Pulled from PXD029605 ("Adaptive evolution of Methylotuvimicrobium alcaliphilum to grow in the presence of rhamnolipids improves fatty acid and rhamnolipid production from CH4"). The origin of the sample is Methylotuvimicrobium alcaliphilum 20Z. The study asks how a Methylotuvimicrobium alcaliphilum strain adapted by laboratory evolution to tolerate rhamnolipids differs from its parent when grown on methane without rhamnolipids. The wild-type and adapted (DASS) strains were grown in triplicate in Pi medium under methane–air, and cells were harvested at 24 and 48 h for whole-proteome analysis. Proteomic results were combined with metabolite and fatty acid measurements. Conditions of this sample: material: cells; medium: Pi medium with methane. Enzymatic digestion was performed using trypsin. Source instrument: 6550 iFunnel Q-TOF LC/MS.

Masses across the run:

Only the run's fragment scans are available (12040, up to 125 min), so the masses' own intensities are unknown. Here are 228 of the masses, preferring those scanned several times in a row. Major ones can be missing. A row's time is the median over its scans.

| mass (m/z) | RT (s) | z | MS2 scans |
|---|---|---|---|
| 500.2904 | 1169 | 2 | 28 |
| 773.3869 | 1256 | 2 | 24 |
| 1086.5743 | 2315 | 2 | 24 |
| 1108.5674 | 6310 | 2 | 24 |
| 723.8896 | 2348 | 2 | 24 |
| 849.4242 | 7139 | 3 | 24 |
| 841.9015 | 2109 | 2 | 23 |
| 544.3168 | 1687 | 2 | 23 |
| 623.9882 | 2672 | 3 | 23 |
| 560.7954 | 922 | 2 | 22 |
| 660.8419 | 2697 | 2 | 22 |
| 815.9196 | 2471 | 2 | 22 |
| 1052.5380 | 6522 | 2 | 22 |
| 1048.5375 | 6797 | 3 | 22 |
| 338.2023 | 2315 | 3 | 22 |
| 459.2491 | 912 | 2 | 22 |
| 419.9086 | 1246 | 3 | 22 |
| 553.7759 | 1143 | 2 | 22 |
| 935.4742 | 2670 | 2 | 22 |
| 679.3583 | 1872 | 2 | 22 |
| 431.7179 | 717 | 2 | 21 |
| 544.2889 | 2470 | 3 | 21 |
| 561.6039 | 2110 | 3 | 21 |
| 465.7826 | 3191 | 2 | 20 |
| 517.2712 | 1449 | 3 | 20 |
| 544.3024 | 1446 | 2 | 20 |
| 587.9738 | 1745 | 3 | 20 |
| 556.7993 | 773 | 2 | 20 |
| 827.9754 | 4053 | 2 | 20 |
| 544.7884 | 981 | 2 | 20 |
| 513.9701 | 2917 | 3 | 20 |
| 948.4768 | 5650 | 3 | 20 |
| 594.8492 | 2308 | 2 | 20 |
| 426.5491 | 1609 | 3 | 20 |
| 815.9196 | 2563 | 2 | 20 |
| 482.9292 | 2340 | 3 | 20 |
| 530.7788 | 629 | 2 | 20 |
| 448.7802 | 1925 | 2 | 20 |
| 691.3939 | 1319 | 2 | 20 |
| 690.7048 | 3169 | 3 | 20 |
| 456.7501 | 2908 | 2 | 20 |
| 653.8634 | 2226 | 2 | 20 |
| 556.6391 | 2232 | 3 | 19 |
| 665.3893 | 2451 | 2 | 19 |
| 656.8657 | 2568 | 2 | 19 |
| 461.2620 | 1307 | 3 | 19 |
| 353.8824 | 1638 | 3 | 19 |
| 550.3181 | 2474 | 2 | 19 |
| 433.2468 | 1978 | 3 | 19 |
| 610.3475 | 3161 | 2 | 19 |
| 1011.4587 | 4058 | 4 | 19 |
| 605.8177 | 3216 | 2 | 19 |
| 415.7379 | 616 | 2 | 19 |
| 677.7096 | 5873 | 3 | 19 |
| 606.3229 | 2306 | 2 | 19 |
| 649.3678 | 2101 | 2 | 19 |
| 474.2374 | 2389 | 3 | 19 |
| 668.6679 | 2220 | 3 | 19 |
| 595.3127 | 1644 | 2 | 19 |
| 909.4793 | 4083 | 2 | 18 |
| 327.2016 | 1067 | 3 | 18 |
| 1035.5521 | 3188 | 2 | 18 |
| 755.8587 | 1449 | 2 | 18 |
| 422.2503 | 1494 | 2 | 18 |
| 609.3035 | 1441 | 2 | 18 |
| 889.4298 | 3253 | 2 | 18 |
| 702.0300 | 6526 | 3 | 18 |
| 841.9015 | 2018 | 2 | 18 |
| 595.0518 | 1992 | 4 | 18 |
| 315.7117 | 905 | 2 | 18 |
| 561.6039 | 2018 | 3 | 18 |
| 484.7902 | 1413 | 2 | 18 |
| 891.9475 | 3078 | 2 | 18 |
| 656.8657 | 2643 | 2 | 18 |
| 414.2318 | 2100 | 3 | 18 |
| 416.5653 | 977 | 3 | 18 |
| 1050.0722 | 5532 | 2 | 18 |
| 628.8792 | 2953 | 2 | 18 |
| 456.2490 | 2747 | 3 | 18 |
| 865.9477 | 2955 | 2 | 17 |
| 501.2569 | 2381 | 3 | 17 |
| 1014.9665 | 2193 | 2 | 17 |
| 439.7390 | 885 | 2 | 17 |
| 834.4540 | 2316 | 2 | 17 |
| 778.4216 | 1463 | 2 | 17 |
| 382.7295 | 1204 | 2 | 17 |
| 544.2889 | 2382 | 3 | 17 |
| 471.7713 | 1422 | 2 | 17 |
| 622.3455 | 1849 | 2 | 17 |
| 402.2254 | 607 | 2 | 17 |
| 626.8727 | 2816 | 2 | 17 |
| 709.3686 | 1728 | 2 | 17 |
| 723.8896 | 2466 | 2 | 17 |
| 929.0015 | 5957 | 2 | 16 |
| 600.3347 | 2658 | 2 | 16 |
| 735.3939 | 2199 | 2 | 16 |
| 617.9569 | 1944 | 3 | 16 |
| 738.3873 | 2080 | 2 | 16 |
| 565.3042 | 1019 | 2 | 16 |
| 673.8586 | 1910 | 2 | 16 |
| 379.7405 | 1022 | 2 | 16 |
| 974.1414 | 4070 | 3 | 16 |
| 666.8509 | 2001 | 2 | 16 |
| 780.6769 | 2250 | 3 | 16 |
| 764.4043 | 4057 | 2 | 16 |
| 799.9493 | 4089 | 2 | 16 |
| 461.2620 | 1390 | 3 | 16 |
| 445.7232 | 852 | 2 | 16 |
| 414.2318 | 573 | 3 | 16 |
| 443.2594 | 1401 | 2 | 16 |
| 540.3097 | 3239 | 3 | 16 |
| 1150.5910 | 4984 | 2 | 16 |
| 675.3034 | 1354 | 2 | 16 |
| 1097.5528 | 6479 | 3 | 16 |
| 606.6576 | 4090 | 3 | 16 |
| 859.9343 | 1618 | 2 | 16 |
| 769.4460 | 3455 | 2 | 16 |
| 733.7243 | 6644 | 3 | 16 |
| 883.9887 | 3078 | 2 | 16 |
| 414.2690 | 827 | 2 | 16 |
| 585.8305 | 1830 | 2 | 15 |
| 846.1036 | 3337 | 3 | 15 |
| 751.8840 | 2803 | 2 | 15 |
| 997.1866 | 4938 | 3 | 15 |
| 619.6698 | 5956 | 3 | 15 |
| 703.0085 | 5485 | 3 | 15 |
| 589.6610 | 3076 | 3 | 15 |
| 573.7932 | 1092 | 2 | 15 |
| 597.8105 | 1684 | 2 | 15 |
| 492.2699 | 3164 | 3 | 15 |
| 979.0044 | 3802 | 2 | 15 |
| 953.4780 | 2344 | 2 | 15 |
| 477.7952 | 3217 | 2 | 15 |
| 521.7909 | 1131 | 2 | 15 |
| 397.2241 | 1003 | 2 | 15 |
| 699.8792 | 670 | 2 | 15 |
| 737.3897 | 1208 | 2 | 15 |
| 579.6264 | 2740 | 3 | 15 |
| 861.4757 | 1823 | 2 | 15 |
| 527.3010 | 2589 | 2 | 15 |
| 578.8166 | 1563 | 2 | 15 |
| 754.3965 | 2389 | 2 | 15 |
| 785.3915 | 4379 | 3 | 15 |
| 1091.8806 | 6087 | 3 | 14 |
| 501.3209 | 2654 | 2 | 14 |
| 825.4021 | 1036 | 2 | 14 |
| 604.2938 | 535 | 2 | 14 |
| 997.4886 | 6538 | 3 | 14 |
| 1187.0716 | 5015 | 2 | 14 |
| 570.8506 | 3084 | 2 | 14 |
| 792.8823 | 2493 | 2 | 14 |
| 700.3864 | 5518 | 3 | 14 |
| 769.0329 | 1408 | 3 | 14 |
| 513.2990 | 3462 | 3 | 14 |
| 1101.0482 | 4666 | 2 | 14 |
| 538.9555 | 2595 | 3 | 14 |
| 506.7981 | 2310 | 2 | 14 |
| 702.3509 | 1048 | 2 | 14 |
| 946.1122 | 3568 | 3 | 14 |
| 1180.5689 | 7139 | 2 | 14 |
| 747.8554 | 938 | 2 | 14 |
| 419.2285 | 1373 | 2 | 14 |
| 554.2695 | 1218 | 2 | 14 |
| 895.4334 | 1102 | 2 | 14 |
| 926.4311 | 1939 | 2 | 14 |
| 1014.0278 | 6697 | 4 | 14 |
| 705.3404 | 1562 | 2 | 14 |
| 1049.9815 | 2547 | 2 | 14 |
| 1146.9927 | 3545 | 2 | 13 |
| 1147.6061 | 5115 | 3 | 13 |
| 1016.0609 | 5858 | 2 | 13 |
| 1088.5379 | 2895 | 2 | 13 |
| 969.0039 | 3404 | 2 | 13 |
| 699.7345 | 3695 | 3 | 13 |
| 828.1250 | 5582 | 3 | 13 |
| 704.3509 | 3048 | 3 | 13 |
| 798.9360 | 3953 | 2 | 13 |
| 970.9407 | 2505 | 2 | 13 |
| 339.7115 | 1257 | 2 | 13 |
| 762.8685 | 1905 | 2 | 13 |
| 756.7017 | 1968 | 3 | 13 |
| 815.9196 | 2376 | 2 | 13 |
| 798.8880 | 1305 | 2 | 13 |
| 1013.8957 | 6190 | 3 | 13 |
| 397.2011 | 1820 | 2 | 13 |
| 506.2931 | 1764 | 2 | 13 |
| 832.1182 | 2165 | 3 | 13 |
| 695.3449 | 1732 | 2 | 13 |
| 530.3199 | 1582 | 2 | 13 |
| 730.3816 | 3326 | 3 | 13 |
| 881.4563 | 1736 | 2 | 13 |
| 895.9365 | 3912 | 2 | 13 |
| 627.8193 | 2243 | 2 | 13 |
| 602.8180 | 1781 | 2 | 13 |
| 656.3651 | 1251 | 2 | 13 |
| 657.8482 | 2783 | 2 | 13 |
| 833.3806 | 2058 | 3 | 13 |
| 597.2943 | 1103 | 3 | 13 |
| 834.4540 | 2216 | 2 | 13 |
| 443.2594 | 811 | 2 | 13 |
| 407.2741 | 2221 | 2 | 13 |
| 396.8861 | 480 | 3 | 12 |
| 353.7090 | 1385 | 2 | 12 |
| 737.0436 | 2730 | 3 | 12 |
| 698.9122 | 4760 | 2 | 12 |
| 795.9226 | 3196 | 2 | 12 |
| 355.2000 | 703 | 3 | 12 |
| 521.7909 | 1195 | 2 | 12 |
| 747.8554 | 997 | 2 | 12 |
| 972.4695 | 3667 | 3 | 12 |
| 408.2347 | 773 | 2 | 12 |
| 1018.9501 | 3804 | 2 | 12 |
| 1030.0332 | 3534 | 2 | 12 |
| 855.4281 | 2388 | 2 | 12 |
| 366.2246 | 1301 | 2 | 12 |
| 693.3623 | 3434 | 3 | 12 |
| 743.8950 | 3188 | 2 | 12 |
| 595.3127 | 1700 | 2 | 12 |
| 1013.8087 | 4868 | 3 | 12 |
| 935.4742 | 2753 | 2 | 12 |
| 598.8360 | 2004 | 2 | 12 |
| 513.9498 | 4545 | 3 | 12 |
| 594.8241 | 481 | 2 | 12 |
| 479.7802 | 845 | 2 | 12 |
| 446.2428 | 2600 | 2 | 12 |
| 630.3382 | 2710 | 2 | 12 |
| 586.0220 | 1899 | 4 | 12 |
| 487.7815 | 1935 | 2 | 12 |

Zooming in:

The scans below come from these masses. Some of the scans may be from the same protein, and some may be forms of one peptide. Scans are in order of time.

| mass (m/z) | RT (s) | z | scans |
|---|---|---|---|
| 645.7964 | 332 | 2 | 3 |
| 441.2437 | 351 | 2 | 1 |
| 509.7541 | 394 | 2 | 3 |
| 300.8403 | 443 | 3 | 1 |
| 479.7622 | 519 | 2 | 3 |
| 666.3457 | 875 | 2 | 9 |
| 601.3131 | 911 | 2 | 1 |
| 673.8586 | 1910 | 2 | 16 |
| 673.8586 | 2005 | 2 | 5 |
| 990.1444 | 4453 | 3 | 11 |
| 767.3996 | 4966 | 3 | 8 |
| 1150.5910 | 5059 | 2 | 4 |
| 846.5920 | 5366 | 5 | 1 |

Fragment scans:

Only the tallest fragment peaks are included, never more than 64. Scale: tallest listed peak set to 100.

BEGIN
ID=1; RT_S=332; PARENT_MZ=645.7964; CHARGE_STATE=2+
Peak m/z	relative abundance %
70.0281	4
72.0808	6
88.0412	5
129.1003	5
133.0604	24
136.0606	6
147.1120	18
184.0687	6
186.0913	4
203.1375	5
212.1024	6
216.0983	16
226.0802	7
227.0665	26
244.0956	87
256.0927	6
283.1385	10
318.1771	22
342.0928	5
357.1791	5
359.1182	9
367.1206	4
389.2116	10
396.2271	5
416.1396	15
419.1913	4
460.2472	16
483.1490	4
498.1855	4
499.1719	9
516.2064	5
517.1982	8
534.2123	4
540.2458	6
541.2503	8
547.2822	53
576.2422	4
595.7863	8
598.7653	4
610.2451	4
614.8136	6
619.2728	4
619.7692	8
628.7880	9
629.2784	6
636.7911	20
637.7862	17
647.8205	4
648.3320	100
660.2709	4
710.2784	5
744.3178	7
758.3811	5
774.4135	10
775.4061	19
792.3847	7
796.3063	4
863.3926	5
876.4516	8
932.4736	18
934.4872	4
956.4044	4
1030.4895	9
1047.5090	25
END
Peak annotations: immonium V = 72.08, y1-18 = 129.10, y1 = 147.11, a2 = 216.10, b2-18 = 226.08, b2-17 = 227.07, b2 = 244.10, y3 = 318.18, b3-17 = 342.09, b3 = 359.12, y4 = 389.21, b4 = 416.14, y5 = 460.25, b5-18 = 499.17, b5 = 517.20, y6 = 547.28, precursor-18^2 = 636.79, b7 = 744.32, y8 = 774.41, y10 = 932.47, b10-17 = 956.40, y11-17 = 1030.49, y11 = 1047.51
Leading candidate: DQDGTQVSAAGNK - 99%
From: Porin (MEALZ_0545, G4SZ93)

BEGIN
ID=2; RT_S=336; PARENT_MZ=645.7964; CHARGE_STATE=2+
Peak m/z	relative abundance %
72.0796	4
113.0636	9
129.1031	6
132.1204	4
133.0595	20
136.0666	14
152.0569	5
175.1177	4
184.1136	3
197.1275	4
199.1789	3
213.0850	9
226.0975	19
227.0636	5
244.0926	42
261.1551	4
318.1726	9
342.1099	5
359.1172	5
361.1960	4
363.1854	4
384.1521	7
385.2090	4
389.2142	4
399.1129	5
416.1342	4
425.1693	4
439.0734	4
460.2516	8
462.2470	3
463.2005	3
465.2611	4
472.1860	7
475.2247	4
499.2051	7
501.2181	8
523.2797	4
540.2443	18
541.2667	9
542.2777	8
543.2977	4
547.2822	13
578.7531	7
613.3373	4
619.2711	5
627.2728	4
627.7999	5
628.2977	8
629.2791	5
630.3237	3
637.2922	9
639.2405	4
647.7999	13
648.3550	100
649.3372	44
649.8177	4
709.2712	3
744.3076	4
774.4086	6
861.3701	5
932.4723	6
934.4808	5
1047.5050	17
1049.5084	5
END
The same precursor as scan 1 and at about the same time. Recurring here: scan 1's b7, y3, y4, y5, y6, y8, y10 and y11.
Peak annotations: immonium V = 72.08, y1-18 = 129.10, b2-17 = 227.06, b2 = 244.09, y2 = 261.16, y3 = 318.17, b3 = 359.12, y4 = 389.21, b4-17 = 399.11, b4 = 416.13, y5 = 460.25, y6 = 547.28, precursor-17^2 = 637.29, b7 = 744.31, y8 = 774.41, y10 = 932.47, y11 = 1047.51
Leading candidate: DQDGTQVSAAGNK - 99%
From: Porin (MEALZ_0545, G4SZ93)

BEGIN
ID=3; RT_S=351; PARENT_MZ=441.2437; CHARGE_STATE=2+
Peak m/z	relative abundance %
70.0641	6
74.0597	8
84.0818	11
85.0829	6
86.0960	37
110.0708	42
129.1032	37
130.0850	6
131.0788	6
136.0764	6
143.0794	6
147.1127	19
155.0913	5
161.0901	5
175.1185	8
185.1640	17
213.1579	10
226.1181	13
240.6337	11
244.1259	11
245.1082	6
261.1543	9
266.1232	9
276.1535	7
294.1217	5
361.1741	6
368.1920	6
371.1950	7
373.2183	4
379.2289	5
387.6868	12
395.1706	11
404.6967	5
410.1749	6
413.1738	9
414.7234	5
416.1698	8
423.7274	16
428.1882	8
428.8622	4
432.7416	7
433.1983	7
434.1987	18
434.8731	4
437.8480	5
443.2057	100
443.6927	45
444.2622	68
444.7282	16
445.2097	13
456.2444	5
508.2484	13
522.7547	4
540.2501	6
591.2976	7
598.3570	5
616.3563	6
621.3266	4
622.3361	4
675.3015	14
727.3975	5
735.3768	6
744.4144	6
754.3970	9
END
Peak annotations: immonium K-17 = 84.08, immonium L/I = 86.10, immonium H = 110.07, y1-18 = 129.10, y1-17 = 130.09, y1 = 147.11, y2-17 = 244.13, y2 = 261.15, b2 = 266.12, b6^2 = 368.19, b3 = 395.17, b4 = 508.25, y5-18 = 598.36, y5 = 616.36, b5 = 621.33, y6-17 = 727.40, b6 = 735.38, y6 = 744.41
Leading candidate: HQEILNK - 99%
From: ATP synthase subunit b (atpF, G4SWW5)

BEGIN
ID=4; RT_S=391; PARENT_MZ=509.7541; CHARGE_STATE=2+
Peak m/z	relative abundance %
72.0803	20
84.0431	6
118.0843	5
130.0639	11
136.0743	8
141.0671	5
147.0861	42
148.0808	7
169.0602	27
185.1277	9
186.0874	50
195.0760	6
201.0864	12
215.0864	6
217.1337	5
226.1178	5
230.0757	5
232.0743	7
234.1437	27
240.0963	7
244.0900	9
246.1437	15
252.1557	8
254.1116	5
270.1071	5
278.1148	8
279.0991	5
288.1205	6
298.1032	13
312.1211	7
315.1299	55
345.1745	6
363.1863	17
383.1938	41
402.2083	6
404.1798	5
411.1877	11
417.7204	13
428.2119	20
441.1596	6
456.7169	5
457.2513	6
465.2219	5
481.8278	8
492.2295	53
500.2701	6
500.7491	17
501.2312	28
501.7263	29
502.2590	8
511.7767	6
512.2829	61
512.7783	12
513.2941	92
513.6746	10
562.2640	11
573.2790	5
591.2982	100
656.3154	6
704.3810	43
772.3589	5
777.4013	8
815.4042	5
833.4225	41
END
Peak annotations: immonium V = 72.08, immonium E-18 = 84.04, b2-17 = 169.06, b2 = 186.09, y2 = 234.14, internal NE = 244.09, b3-17 = 298.10, b3 = 315.13, y3-18 = 345.17, y3 = 363.19, b4-17 = 411.19, b4 = 428.21, y4 = 492.23, precursor-18^2 = 500.75, y5-18 = 573.28, y5 = 591.30, b6 = 656.32, y6 = 704.38, y7-18 = 815.40, y7 = 833.42
Leading candidate: ANEIVEESK - 99%
From: ATP synthase subunit b (atpF, G4SWW5)

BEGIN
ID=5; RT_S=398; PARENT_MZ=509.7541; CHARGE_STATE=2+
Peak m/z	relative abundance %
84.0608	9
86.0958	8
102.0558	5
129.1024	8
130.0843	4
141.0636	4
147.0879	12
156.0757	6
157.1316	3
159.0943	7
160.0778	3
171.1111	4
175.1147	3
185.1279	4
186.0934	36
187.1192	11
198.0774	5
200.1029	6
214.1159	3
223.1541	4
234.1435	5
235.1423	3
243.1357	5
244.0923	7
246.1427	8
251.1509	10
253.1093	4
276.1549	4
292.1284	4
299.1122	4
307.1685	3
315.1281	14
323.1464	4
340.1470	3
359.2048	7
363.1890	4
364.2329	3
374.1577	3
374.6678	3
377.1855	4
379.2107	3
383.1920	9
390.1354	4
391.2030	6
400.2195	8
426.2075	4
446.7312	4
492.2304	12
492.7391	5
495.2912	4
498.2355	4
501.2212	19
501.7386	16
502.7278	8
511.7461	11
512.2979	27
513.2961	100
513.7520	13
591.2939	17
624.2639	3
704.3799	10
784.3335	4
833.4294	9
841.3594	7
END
Same precursor as scan 4 and at about the same time. Shared peaks include that scan's b3, y2, y3, y4, y5, y6 and y7.
Peak annotations: immonium L/I = 86.10, immonium E = 102.06, y1-18 = 129.10, y1-17 = 130.08, y2 = 234.14, b3 = 315.13, y3 = 363.19, y4 = 492.23, y5 = 591.29, y6 = 704.38, y7 = 833.43
Leading candidate: ANEIVEESK - 99%
From: ATP synthase subunit b (atpF, G4SWW5)

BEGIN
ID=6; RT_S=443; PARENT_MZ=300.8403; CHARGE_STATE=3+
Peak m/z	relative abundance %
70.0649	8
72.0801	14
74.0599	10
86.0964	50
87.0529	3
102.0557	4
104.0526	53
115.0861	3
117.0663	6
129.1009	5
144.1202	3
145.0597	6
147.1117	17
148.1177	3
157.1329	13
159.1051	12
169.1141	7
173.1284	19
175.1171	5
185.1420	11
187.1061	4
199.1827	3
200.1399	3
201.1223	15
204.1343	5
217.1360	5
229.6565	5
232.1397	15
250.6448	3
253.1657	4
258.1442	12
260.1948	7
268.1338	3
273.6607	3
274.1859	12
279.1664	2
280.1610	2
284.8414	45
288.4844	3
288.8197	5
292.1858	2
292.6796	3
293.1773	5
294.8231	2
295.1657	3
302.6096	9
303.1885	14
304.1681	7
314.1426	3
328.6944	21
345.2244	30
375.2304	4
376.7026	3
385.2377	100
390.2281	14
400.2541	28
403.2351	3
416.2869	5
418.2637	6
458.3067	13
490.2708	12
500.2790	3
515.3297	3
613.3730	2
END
Peak annotations: immonium P = 70.06, immonium V = 72.08, immonium L/I = 86.10, immonium E = 102.06, immonium M = 104.05, y1 = 175.12, b3^2 = 201.12, a2 = 217.14, y4^2 = 250.64, y2 = 274.19, precursor-17^3 = 295.17, y5^2 = 328.69, y6^2 = 385.24, y3 = 403.24, y4 = 500.28
Leading candidate: MLRPEVR - 99%
From: Porin (MEALZ_0545, G4SZ93)

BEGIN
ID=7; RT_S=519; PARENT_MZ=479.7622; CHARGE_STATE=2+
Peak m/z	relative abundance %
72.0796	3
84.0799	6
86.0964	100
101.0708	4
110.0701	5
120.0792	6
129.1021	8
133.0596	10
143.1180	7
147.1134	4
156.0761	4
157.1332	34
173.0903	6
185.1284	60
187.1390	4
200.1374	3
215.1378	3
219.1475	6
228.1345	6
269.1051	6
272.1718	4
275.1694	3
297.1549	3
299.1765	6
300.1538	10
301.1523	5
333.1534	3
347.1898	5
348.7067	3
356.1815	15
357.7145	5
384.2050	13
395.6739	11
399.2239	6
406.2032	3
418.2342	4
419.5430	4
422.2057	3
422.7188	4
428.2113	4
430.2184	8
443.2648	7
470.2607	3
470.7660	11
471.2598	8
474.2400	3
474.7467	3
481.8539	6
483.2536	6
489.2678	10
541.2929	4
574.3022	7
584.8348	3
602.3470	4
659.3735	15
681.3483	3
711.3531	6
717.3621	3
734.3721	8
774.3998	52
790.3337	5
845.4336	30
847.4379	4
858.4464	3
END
Peak annotations: immonium K-17 = 84.08, immonium L/I = 86.10, y1-18 = 129.10, y1 = 147.11, a2 = 157.13, b2 = 185.13, b3 = 300.15, y3 = 347.19, y4 = 418.23, b5 = 470.26, precursor-18^2 = 470.77, precursor-17^2 = 471.26, y5 = 489.27, b6 = 541.29, y6 = 602.35, y7 = 659.37, y8 = 774.40, y9 = 845.43
Leading candidate: IADGLAAAEK - 99%
From: ATP synthase subunit b (atpF, G4SWW5)

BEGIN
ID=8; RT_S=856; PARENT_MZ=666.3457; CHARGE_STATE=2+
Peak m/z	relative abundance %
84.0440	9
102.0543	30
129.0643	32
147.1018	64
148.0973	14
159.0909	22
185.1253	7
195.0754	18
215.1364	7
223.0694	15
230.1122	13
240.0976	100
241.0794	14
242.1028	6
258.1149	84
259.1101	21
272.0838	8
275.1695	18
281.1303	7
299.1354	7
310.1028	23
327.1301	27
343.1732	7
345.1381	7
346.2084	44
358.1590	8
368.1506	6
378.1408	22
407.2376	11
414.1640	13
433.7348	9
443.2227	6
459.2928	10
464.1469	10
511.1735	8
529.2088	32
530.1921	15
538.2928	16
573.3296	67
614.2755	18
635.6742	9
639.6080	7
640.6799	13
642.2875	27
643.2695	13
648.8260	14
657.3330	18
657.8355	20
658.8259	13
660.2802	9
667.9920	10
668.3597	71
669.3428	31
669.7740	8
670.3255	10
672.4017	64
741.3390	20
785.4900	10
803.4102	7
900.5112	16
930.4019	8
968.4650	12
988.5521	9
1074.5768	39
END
Peak annotations: immonium E-18 = 84.04, a1 = 102.05, a2 = 230.11, b2-18 = 240.10, b2-17 = 241.08, y2 = 275.17, b3-18 = 327.13, b3 = 345.14, y3 = 346.21, b4-18 = 414.16, y4 = 459.29, y5 = 573.33, precursor-18^2 = 657.33, precursor-17^2 = 657.84, b6 = 660.28, y6 = 672.40, b7-18 = 741.34, y7 = 785.49, y8 = 900.51, b9-18 = 968.47, y10 = 1074.58
Leading candidate: EQSSDIVNLAQK - 90%
From: ATP synthase subunit b (atpF, G4SWW5)

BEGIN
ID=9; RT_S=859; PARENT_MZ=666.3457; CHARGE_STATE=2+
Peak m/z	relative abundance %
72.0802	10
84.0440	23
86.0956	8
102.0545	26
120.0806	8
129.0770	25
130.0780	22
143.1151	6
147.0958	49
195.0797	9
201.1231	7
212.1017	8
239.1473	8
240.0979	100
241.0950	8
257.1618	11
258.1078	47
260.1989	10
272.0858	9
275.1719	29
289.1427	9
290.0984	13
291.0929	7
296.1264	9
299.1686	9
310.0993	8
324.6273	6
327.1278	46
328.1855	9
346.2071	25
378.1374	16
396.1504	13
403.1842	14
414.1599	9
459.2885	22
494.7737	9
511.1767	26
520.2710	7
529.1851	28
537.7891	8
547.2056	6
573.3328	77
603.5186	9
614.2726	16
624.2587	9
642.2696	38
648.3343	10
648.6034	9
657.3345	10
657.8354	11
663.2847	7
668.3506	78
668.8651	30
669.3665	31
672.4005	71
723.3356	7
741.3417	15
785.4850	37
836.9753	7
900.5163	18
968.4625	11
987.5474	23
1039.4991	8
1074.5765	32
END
The same precursor as scan 8 and at about the same time. The peaks in common include scan 8's y2, y3, y4, y5, y6, y7, y8 and y10.
Peak annotations: immonium V = 72.08, immonium E-18 = 84.04, immonium L/I = 86.10, a1 = 102.05, b2-18 = 240.10, y2-18 = 257.16, b2 = 258.11, internal SSD-18 = 272.09, y2 = 275.17, internal SSD = 290.10, internal NLA = 299.17, b3-18 = 327.13, internal DIV = 328.19, y3 = 346.21, internal SSDI = 403.18, b4-18 = 414.16, y4 = 459.29, b5-18 = 529.19, y10^2 = 537.79, b5 = 547.21, y5 = 573.33, b6-18 = 642.27, precursor-18^2 = 657.33, precursor-17^2 = 657.84, y6 = 672.40, b7-18 = 741.34, y7 = 785.49, y8 = 900.52, b9-18 = 968.46, y9 = 987.55, b10-18 = 1039.50, y10 = 1074.58
Leading candidate: EQSSDIVNLAQK - 90%
From: ATP synthase subunit b (atpF, G4SWW5)

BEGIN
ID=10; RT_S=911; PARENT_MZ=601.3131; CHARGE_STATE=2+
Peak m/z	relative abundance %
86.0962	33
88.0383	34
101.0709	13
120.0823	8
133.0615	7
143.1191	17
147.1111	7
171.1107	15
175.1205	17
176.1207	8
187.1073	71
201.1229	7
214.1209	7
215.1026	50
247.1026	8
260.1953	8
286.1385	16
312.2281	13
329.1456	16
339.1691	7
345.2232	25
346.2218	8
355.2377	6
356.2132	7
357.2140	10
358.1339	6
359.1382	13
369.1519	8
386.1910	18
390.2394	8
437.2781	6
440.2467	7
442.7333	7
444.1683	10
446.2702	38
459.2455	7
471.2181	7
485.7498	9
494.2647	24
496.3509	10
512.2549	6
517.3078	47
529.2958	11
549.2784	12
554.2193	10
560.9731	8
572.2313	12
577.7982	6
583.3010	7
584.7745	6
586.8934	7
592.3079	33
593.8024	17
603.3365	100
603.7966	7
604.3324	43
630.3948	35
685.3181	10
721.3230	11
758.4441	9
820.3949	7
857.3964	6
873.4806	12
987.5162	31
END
Peak annotations: immonium L/I = 86.10, a1 = 88.04, immonium Q = 101.07, internal GL-28 = 143.12, internal GL = 171.11, y1 = 175.12, a2 = 187.11, b2 = 215.10, b3 = 329.15, y3 = 345.22, internal NDQ = 358.13, b4 = 444.17, y4 = 446.27, internal NDQL = 471.22, y9-17^2 = 485.75, y9^2 = 494.26, y5 = 517.31, b5-18 = 554.22, b5 = 572.23, precursor-18^2 = 592.31, y6 = 630.39, b6 = 685.32, y7 = 758.44, b8 = 857.40, y8 = 873.48, y9 = 987.52
Leading candidate: DVNDQLATGLR - 99%
From: Porin (MEALZ_0545, G4SZ93)

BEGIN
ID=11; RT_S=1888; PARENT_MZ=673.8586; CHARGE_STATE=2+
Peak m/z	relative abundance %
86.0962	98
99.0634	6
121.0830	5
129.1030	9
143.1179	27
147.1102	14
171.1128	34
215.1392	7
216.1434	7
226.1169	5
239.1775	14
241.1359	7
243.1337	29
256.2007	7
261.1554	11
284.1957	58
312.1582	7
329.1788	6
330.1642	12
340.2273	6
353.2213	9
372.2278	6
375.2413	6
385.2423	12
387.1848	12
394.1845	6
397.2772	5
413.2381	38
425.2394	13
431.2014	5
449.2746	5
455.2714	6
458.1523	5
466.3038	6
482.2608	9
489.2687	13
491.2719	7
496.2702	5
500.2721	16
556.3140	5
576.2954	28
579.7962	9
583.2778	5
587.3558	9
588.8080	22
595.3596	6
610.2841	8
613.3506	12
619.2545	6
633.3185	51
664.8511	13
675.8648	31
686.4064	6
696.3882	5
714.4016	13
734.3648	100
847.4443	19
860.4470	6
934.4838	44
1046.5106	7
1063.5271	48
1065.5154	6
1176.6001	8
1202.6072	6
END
Peak annotations: immonium L/I = 86.10, y1-18 = 129.10, a2 = 143.12, y1 = 147.11, b2 = 171.11, internal LT = 215.14, internal IE = 243.13, a3 = 256.20, y2 = 261.16, b3 = 284.20, internal IES = 330.16, a4 = 385.24, b4 = 413.24, b5-18 = 482.26, y4 = 489.27, b5 = 500.27, y5 = 576.30, y11-18^2 = 579.80, y11^2 = 588.81, b6 = 613.35, y6 = 633.32, precursor-18^2 = 664.85, a7 = 686.41, b7-18 = 696.39, b7 = 714.40, y7 = 734.36, y8 = 847.44, y9 = 934.48, y10-17 = 1046.51, y10 = 1063.53, y11 = 1176.60
Leading candidate: GLIESLTGSDINK - 99%
From: Porin (MEALZ_0545, G4SZ93)

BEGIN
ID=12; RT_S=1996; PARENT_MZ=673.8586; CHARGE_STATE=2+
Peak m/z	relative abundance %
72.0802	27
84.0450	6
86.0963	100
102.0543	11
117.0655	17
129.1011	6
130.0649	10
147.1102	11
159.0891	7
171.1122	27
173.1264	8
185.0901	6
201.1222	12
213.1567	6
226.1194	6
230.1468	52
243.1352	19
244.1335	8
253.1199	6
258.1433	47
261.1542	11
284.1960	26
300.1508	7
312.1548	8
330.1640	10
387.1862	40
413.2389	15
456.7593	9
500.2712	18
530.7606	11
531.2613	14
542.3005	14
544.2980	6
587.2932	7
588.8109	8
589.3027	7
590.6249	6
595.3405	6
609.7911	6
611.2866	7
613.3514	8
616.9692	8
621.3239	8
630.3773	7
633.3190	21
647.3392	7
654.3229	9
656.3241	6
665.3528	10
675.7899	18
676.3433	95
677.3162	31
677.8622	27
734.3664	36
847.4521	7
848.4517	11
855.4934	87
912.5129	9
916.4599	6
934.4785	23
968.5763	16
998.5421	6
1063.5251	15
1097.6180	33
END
The same precursor as scan 11, but 2 min later. The peaks in common include scan 11's y1, y2, y6, y7, y8, y9, y10 and y11^2.
Peak annotations: immonium E-18 = 84.05, immonium L/I = 86.10, immonium E = 102.05, y1-18 = 129.10, y1 = 147.11, b2 = 171.11, y2 = 261.15, b3 = 284.20, internal IES-18 = 312.15, internal IES = 330.16, b4 = 413.24, b5 = 500.27, y11^2 = 588.81, b6-18 = 595.34, b6 = 613.35, y6 = 633.32, precursor-17^2 = 665.35, y7 = 734.37, y8 = 847.45, y9 = 934.48, y10 = 1063.53
Leading candidate: GLIESLTGSDINK - 99%
From: Porin (MEALZ_0545, G4SZ93)

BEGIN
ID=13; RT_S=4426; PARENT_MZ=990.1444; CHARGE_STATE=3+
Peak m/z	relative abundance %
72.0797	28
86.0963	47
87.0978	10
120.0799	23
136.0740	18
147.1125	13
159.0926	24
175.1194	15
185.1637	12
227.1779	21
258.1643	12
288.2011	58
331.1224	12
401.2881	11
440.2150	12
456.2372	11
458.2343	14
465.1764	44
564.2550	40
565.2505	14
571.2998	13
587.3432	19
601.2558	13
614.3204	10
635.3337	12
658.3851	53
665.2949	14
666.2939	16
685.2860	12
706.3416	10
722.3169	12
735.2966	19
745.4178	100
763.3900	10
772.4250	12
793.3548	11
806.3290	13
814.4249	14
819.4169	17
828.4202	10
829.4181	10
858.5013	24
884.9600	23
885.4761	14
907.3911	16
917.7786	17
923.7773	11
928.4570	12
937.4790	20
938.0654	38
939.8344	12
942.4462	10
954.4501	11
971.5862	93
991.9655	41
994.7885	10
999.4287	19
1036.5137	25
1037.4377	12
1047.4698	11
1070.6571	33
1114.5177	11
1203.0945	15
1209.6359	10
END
Peak annotations: immonium V = 72.08, immonium L/I = 86.10, immonium F = 120.08, immonium Y = 136.07, immonium W = 159.09, y1 = 175.12, y2 = 288.20, internal SDQ = 331.12, y3 = 401.29, b3 = 465.18, b4 = 564.26, y5 = 587.34, y6 = 658.39, b5 = 665.29, b6 = 722.32, y7 = 745.42, b7 = 793.35, y8 = 858.50, y18-17^2 = 884.96, b8 = 907.39, y9 = 971.59, y10 = 1070.66, y24^2 = 1203.09
Leading candidate: YDWVTGANEFDAGAASDQVLISADAIIR - 99%
From: Porin (MEALZ_0545, G4SZ93)

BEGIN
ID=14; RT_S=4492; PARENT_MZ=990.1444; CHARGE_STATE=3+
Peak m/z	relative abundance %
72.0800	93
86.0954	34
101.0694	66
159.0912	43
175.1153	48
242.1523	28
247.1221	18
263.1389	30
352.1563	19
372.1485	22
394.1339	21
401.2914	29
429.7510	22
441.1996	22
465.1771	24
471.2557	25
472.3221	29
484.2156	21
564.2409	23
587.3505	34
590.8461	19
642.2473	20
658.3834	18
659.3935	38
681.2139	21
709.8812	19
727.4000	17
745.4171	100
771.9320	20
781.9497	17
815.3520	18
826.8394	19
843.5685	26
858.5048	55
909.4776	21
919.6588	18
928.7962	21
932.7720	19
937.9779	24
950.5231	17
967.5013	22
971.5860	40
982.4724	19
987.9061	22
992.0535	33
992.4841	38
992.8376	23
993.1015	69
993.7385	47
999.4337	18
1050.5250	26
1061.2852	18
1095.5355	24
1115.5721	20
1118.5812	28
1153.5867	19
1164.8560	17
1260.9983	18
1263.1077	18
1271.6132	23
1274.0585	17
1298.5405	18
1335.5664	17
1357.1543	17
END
The same precursor as scan 13. Shared peaks include that scan's b3, b4, y3, y5, y6, y7, y8 and y9.
Peak annotations: immonium V = 72.08, immonium L/I = 86.10, immonium Q = 101.07, immonium W = 159.09, internal GANE = 372.15, y3 = 401.29, y8^2 = 429.75, b3 = 465.18, y4 = 472.32, b4 = 564.24, y5 = 587.35, y11-18^2 = 590.85, y6 = 658.38, y7-18 = 727.40, y7 = 745.42, y15^2 = 771.93, y8 = 858.50, y9 = 971.59, y22-17^2 = 1115.57, b11 = 1298.54
Leading candidate: YDWVTGANEFDAGAASDQVLISADAIIR - 90%
From: Porin (MEALZ_0545, G4SZ93)

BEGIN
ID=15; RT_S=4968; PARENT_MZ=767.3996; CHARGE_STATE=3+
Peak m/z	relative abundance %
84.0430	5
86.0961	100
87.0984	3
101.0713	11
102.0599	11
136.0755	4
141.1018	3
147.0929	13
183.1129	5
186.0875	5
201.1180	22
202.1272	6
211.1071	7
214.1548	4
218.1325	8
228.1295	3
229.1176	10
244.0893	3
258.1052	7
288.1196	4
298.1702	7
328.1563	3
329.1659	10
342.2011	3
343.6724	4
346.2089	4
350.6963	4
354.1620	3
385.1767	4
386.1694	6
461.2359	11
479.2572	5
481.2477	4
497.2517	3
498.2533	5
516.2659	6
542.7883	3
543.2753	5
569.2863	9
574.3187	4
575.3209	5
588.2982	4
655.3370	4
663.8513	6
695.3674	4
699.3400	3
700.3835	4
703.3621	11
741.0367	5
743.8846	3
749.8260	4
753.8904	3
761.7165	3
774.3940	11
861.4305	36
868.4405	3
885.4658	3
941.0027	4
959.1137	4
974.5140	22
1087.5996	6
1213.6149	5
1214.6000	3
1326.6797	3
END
Peak annotations: immonium E-18 = 84.04, immonium L/I = 86.10, immonium L/I isotope = 87.10, immonium Q = 101.07, internal NA = 186.09, b2-18 = 211.11, b2 = 229.12, internal SAE = 288.12, y6-17^2 = 343.67, y3 = 346.21, b4-18 = 385.18, internal NAAE = 386.17, y4 = 461.24, b5-18 = 498.25, b5 = 516.27, b6-18 = 569.29, y5 = 574.32, y12-18^2 = 663.85, b7 = 700.38, y6 = 703.36, y14^2 = 743.88, y7 = 774.39, y8 = 861.43, b9-17 = 868.44, b9 = 885.47, y18-17^2 = 941.00, y9 = 974.51, y10 = 1087.60, b12 = 1213.61, b13 = 1326.68
Leading candidate: EVSSLALNAAEQILSAEIDQAK - 99%
From: ATP synthase subunit b (atpF, G4SWW5)

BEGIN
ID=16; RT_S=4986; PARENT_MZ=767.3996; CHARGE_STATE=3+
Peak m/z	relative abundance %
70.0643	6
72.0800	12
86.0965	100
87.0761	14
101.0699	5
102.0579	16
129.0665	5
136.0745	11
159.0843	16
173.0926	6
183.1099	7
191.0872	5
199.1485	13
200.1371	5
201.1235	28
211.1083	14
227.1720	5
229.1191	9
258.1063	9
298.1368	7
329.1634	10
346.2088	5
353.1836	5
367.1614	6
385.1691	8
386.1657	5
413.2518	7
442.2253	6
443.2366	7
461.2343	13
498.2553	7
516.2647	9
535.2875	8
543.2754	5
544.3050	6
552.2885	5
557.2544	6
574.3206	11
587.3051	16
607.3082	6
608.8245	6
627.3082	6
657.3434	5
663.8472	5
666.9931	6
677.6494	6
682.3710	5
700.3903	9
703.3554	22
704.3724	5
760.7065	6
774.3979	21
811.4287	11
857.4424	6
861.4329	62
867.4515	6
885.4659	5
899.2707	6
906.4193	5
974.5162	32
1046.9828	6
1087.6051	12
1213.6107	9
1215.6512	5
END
The same precursor as scan 15 and at about the same time. Recurring here: that scan's y3, y4, y5, y6, y7, y8, y9 and y10.
Peak annotations: immonium V = 72.08, immonium L/I = 86.10, immonium Q = 101.07, a2 = 201.12, b2-18 = 211.11, b2 = 229.12, internal EQ = 258.11, b3-18 = 298.14, y3 = 346.21, b4-18 = 385.17, internal NAAE = 386.17, y4 = 461.23, b5-18 = 498.26, b5 = 516.26, y10^2 = 544.31, y5 = 574.32, b6 = 587.31, y12-18^2 = 663.85, b7-18 = 682.37, b7 = 700.39, y6 = 703.36, y7 = 774.40, y16^2 = 857.44, y8 = 861.43, b9-18 = 867.45, b9 = 885.47, y9 = 974.52, y10 = 1087.61, b12 = 1213.61, y11 = 1215.65
Leading candidate: EVSSLALNAAEQILSAEIDQAK - 99%
From: ATP synthase subunit b (atpF, G4SWW5)

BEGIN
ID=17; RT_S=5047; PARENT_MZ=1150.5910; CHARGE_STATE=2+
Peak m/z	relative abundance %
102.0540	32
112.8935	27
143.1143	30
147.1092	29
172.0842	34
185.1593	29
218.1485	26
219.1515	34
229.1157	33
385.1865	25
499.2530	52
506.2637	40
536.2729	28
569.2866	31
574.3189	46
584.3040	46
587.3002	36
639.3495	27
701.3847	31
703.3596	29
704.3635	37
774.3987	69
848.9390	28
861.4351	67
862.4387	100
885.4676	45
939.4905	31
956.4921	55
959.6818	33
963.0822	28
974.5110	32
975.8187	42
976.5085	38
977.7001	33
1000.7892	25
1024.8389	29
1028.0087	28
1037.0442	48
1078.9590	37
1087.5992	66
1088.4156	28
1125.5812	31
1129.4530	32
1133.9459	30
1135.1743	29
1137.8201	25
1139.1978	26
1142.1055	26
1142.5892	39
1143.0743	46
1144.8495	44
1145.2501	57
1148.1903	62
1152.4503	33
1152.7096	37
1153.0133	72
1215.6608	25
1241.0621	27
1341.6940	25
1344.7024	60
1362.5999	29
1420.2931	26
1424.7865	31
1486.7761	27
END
The same neutral mass as scan 15, in a different charge state. Shared peaks include that scan's b2, b9, y5, y6, y7, y8, y9 and y10.
Peak annotations: a1 = 102.05, y2 = 218.15, b2 = 229.12, b6-18 = 569.29, y5 = 574.32, b6 = 587.30, y6 = 703.36, y7 = 774.40, y16-17^2 = 848.94, y8 = 861.44, b9 = 885.47, b10-17 = 939.49, b10 = 956.49, y9 = 974.51, y10 = 1087.60, precursor-17^2 = 1142.11, y11 = 1215.66, y12 = 1344.70, y14 = 1486.78
Leading candidate: EVSSLALNAAEQILSAEIDQAK - 90%
From: ATP synthase subunit b (atpF, G4SWW5)

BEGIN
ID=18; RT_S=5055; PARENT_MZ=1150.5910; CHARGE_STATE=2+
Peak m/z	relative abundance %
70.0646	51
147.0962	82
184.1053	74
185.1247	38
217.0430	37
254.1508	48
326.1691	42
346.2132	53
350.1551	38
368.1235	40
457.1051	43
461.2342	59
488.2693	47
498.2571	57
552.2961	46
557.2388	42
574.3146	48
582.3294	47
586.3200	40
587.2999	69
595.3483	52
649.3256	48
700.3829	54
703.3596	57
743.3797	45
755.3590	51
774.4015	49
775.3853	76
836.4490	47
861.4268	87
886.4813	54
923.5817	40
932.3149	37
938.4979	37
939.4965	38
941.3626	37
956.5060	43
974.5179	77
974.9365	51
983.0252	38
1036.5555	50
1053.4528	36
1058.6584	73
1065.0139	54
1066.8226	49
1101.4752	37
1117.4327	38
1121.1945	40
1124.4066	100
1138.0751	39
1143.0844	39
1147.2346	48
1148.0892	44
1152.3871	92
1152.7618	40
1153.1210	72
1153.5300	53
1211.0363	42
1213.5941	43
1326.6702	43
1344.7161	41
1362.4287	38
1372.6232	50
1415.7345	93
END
The same precursor as scan 17 and at about the same time. The peaks in common include scan 17's b6, b10, y5, y6, y7, y8, y9 and y12.
Peak annotations: y3 = 346.21, y4 = 461.23, b5-18 = 498.26, y5 = 574.31, b6 = 587.30, b7 = 700.38, y6 = 703.36, y7 = 774.40, y8 = 861.43, b10-18 = 938.50, b10-17 = 939.50, b10 = 956.51, y9 = 974.52, y20^2 = 1036.56, b12 = 1213.59, b13 = 1326.67, y12 = 1344.72, y13 = 1415.73
Leading candidate: EVSSLALNAAEQILSAEIDQAK - 90%
From: ATP synthase subunit b (atpF, G4SWW5)

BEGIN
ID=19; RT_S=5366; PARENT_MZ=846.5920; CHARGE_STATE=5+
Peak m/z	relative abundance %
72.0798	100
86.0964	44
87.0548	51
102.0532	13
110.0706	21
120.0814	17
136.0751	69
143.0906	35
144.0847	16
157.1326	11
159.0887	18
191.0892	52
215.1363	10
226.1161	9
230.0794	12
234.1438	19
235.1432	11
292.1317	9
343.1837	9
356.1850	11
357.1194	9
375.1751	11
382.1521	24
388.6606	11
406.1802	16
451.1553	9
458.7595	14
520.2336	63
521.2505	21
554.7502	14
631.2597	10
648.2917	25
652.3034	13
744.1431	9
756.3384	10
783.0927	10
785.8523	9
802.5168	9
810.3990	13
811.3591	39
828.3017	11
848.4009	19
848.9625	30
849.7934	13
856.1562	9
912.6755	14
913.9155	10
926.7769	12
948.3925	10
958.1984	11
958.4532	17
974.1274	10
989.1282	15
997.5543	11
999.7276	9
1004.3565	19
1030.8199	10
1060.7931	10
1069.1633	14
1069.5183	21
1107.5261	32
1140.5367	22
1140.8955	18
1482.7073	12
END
Peak annotations: immonium V = 72.08, immonium L/I = 86.10, immonium N = 87.05, immonium E = 102.05, immonium H = 110.07, immonium F = 120.08, immonium Y = 136.08, y2 = 234.14, y8^2 = 406.18, y6 = 520.23, y7-17 = 631.26, y7 = 648.29, y15^2 = 785.85, y8 = 811.36, b26^3 = 1030.82, b27^3 = 1069.16
Leading candidate: SMYSIVLTHDFLDELHYTLQHDFGVQDNVYQGGGDSK - 60%; else other - 40%
From: Porin (MEALZ_0545, G4SZ93), if the peptide is right

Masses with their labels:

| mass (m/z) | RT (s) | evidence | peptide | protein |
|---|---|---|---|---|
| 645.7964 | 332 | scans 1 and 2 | DQDGTQVSAAGNK | Porin (G4SZ93) |
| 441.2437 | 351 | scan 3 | HQEILNK | atpF |
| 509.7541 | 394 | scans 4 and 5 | ANEIVEESK | atpF |
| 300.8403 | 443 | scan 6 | MLRPEVR | Porin (G4SZ93) |
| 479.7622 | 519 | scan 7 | IADGLAAAEK | atpF |
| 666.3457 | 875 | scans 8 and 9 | EQSSDIVNLAQK | atpF |
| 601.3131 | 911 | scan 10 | DVNDQLATGLR | Porin (G4SZ93) |
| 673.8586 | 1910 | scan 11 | GLIESLTGSDINK | Porin (G4SZ93) |
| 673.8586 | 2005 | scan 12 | GLIESLTGSDINK | Porin (G4SZ93) |
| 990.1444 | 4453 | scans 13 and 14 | YDWVTGANEFDAGAASDQVLISADAIIR | Porin (G4SZ93) |
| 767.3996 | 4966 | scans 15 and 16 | EVSSLALNAAEQILSAEIDQAK | atpF |
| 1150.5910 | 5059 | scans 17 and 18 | EVSSLALNAAEQILSAEIDQAK | atpF |
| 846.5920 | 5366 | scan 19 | SMYSIVLTHDFLDELHYTLQHDFGVQDNVYQGGGDSK (uncertain) | Porin (G4SZ93), if the peptide is right |

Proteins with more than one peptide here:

- Scans 1, 2, 6, 10, 11, 12, 13 and 14: 5 peptides of Porin (MEALZ_0545, G4SZ93). These scans cover residues 30-42, 320-330, 336-348 and 367-401 of its 402 residues. Scan 19 may belong here too.
- Scans 3, 4, 5, 7, 8, 9, 15, 16, 17 and 18: 5 peptides of ATP synthase subunit b (atpF, G4SWW5). These scans cover residues 40-49, 70-81, 83-91 and 123-151 of its 157 residues.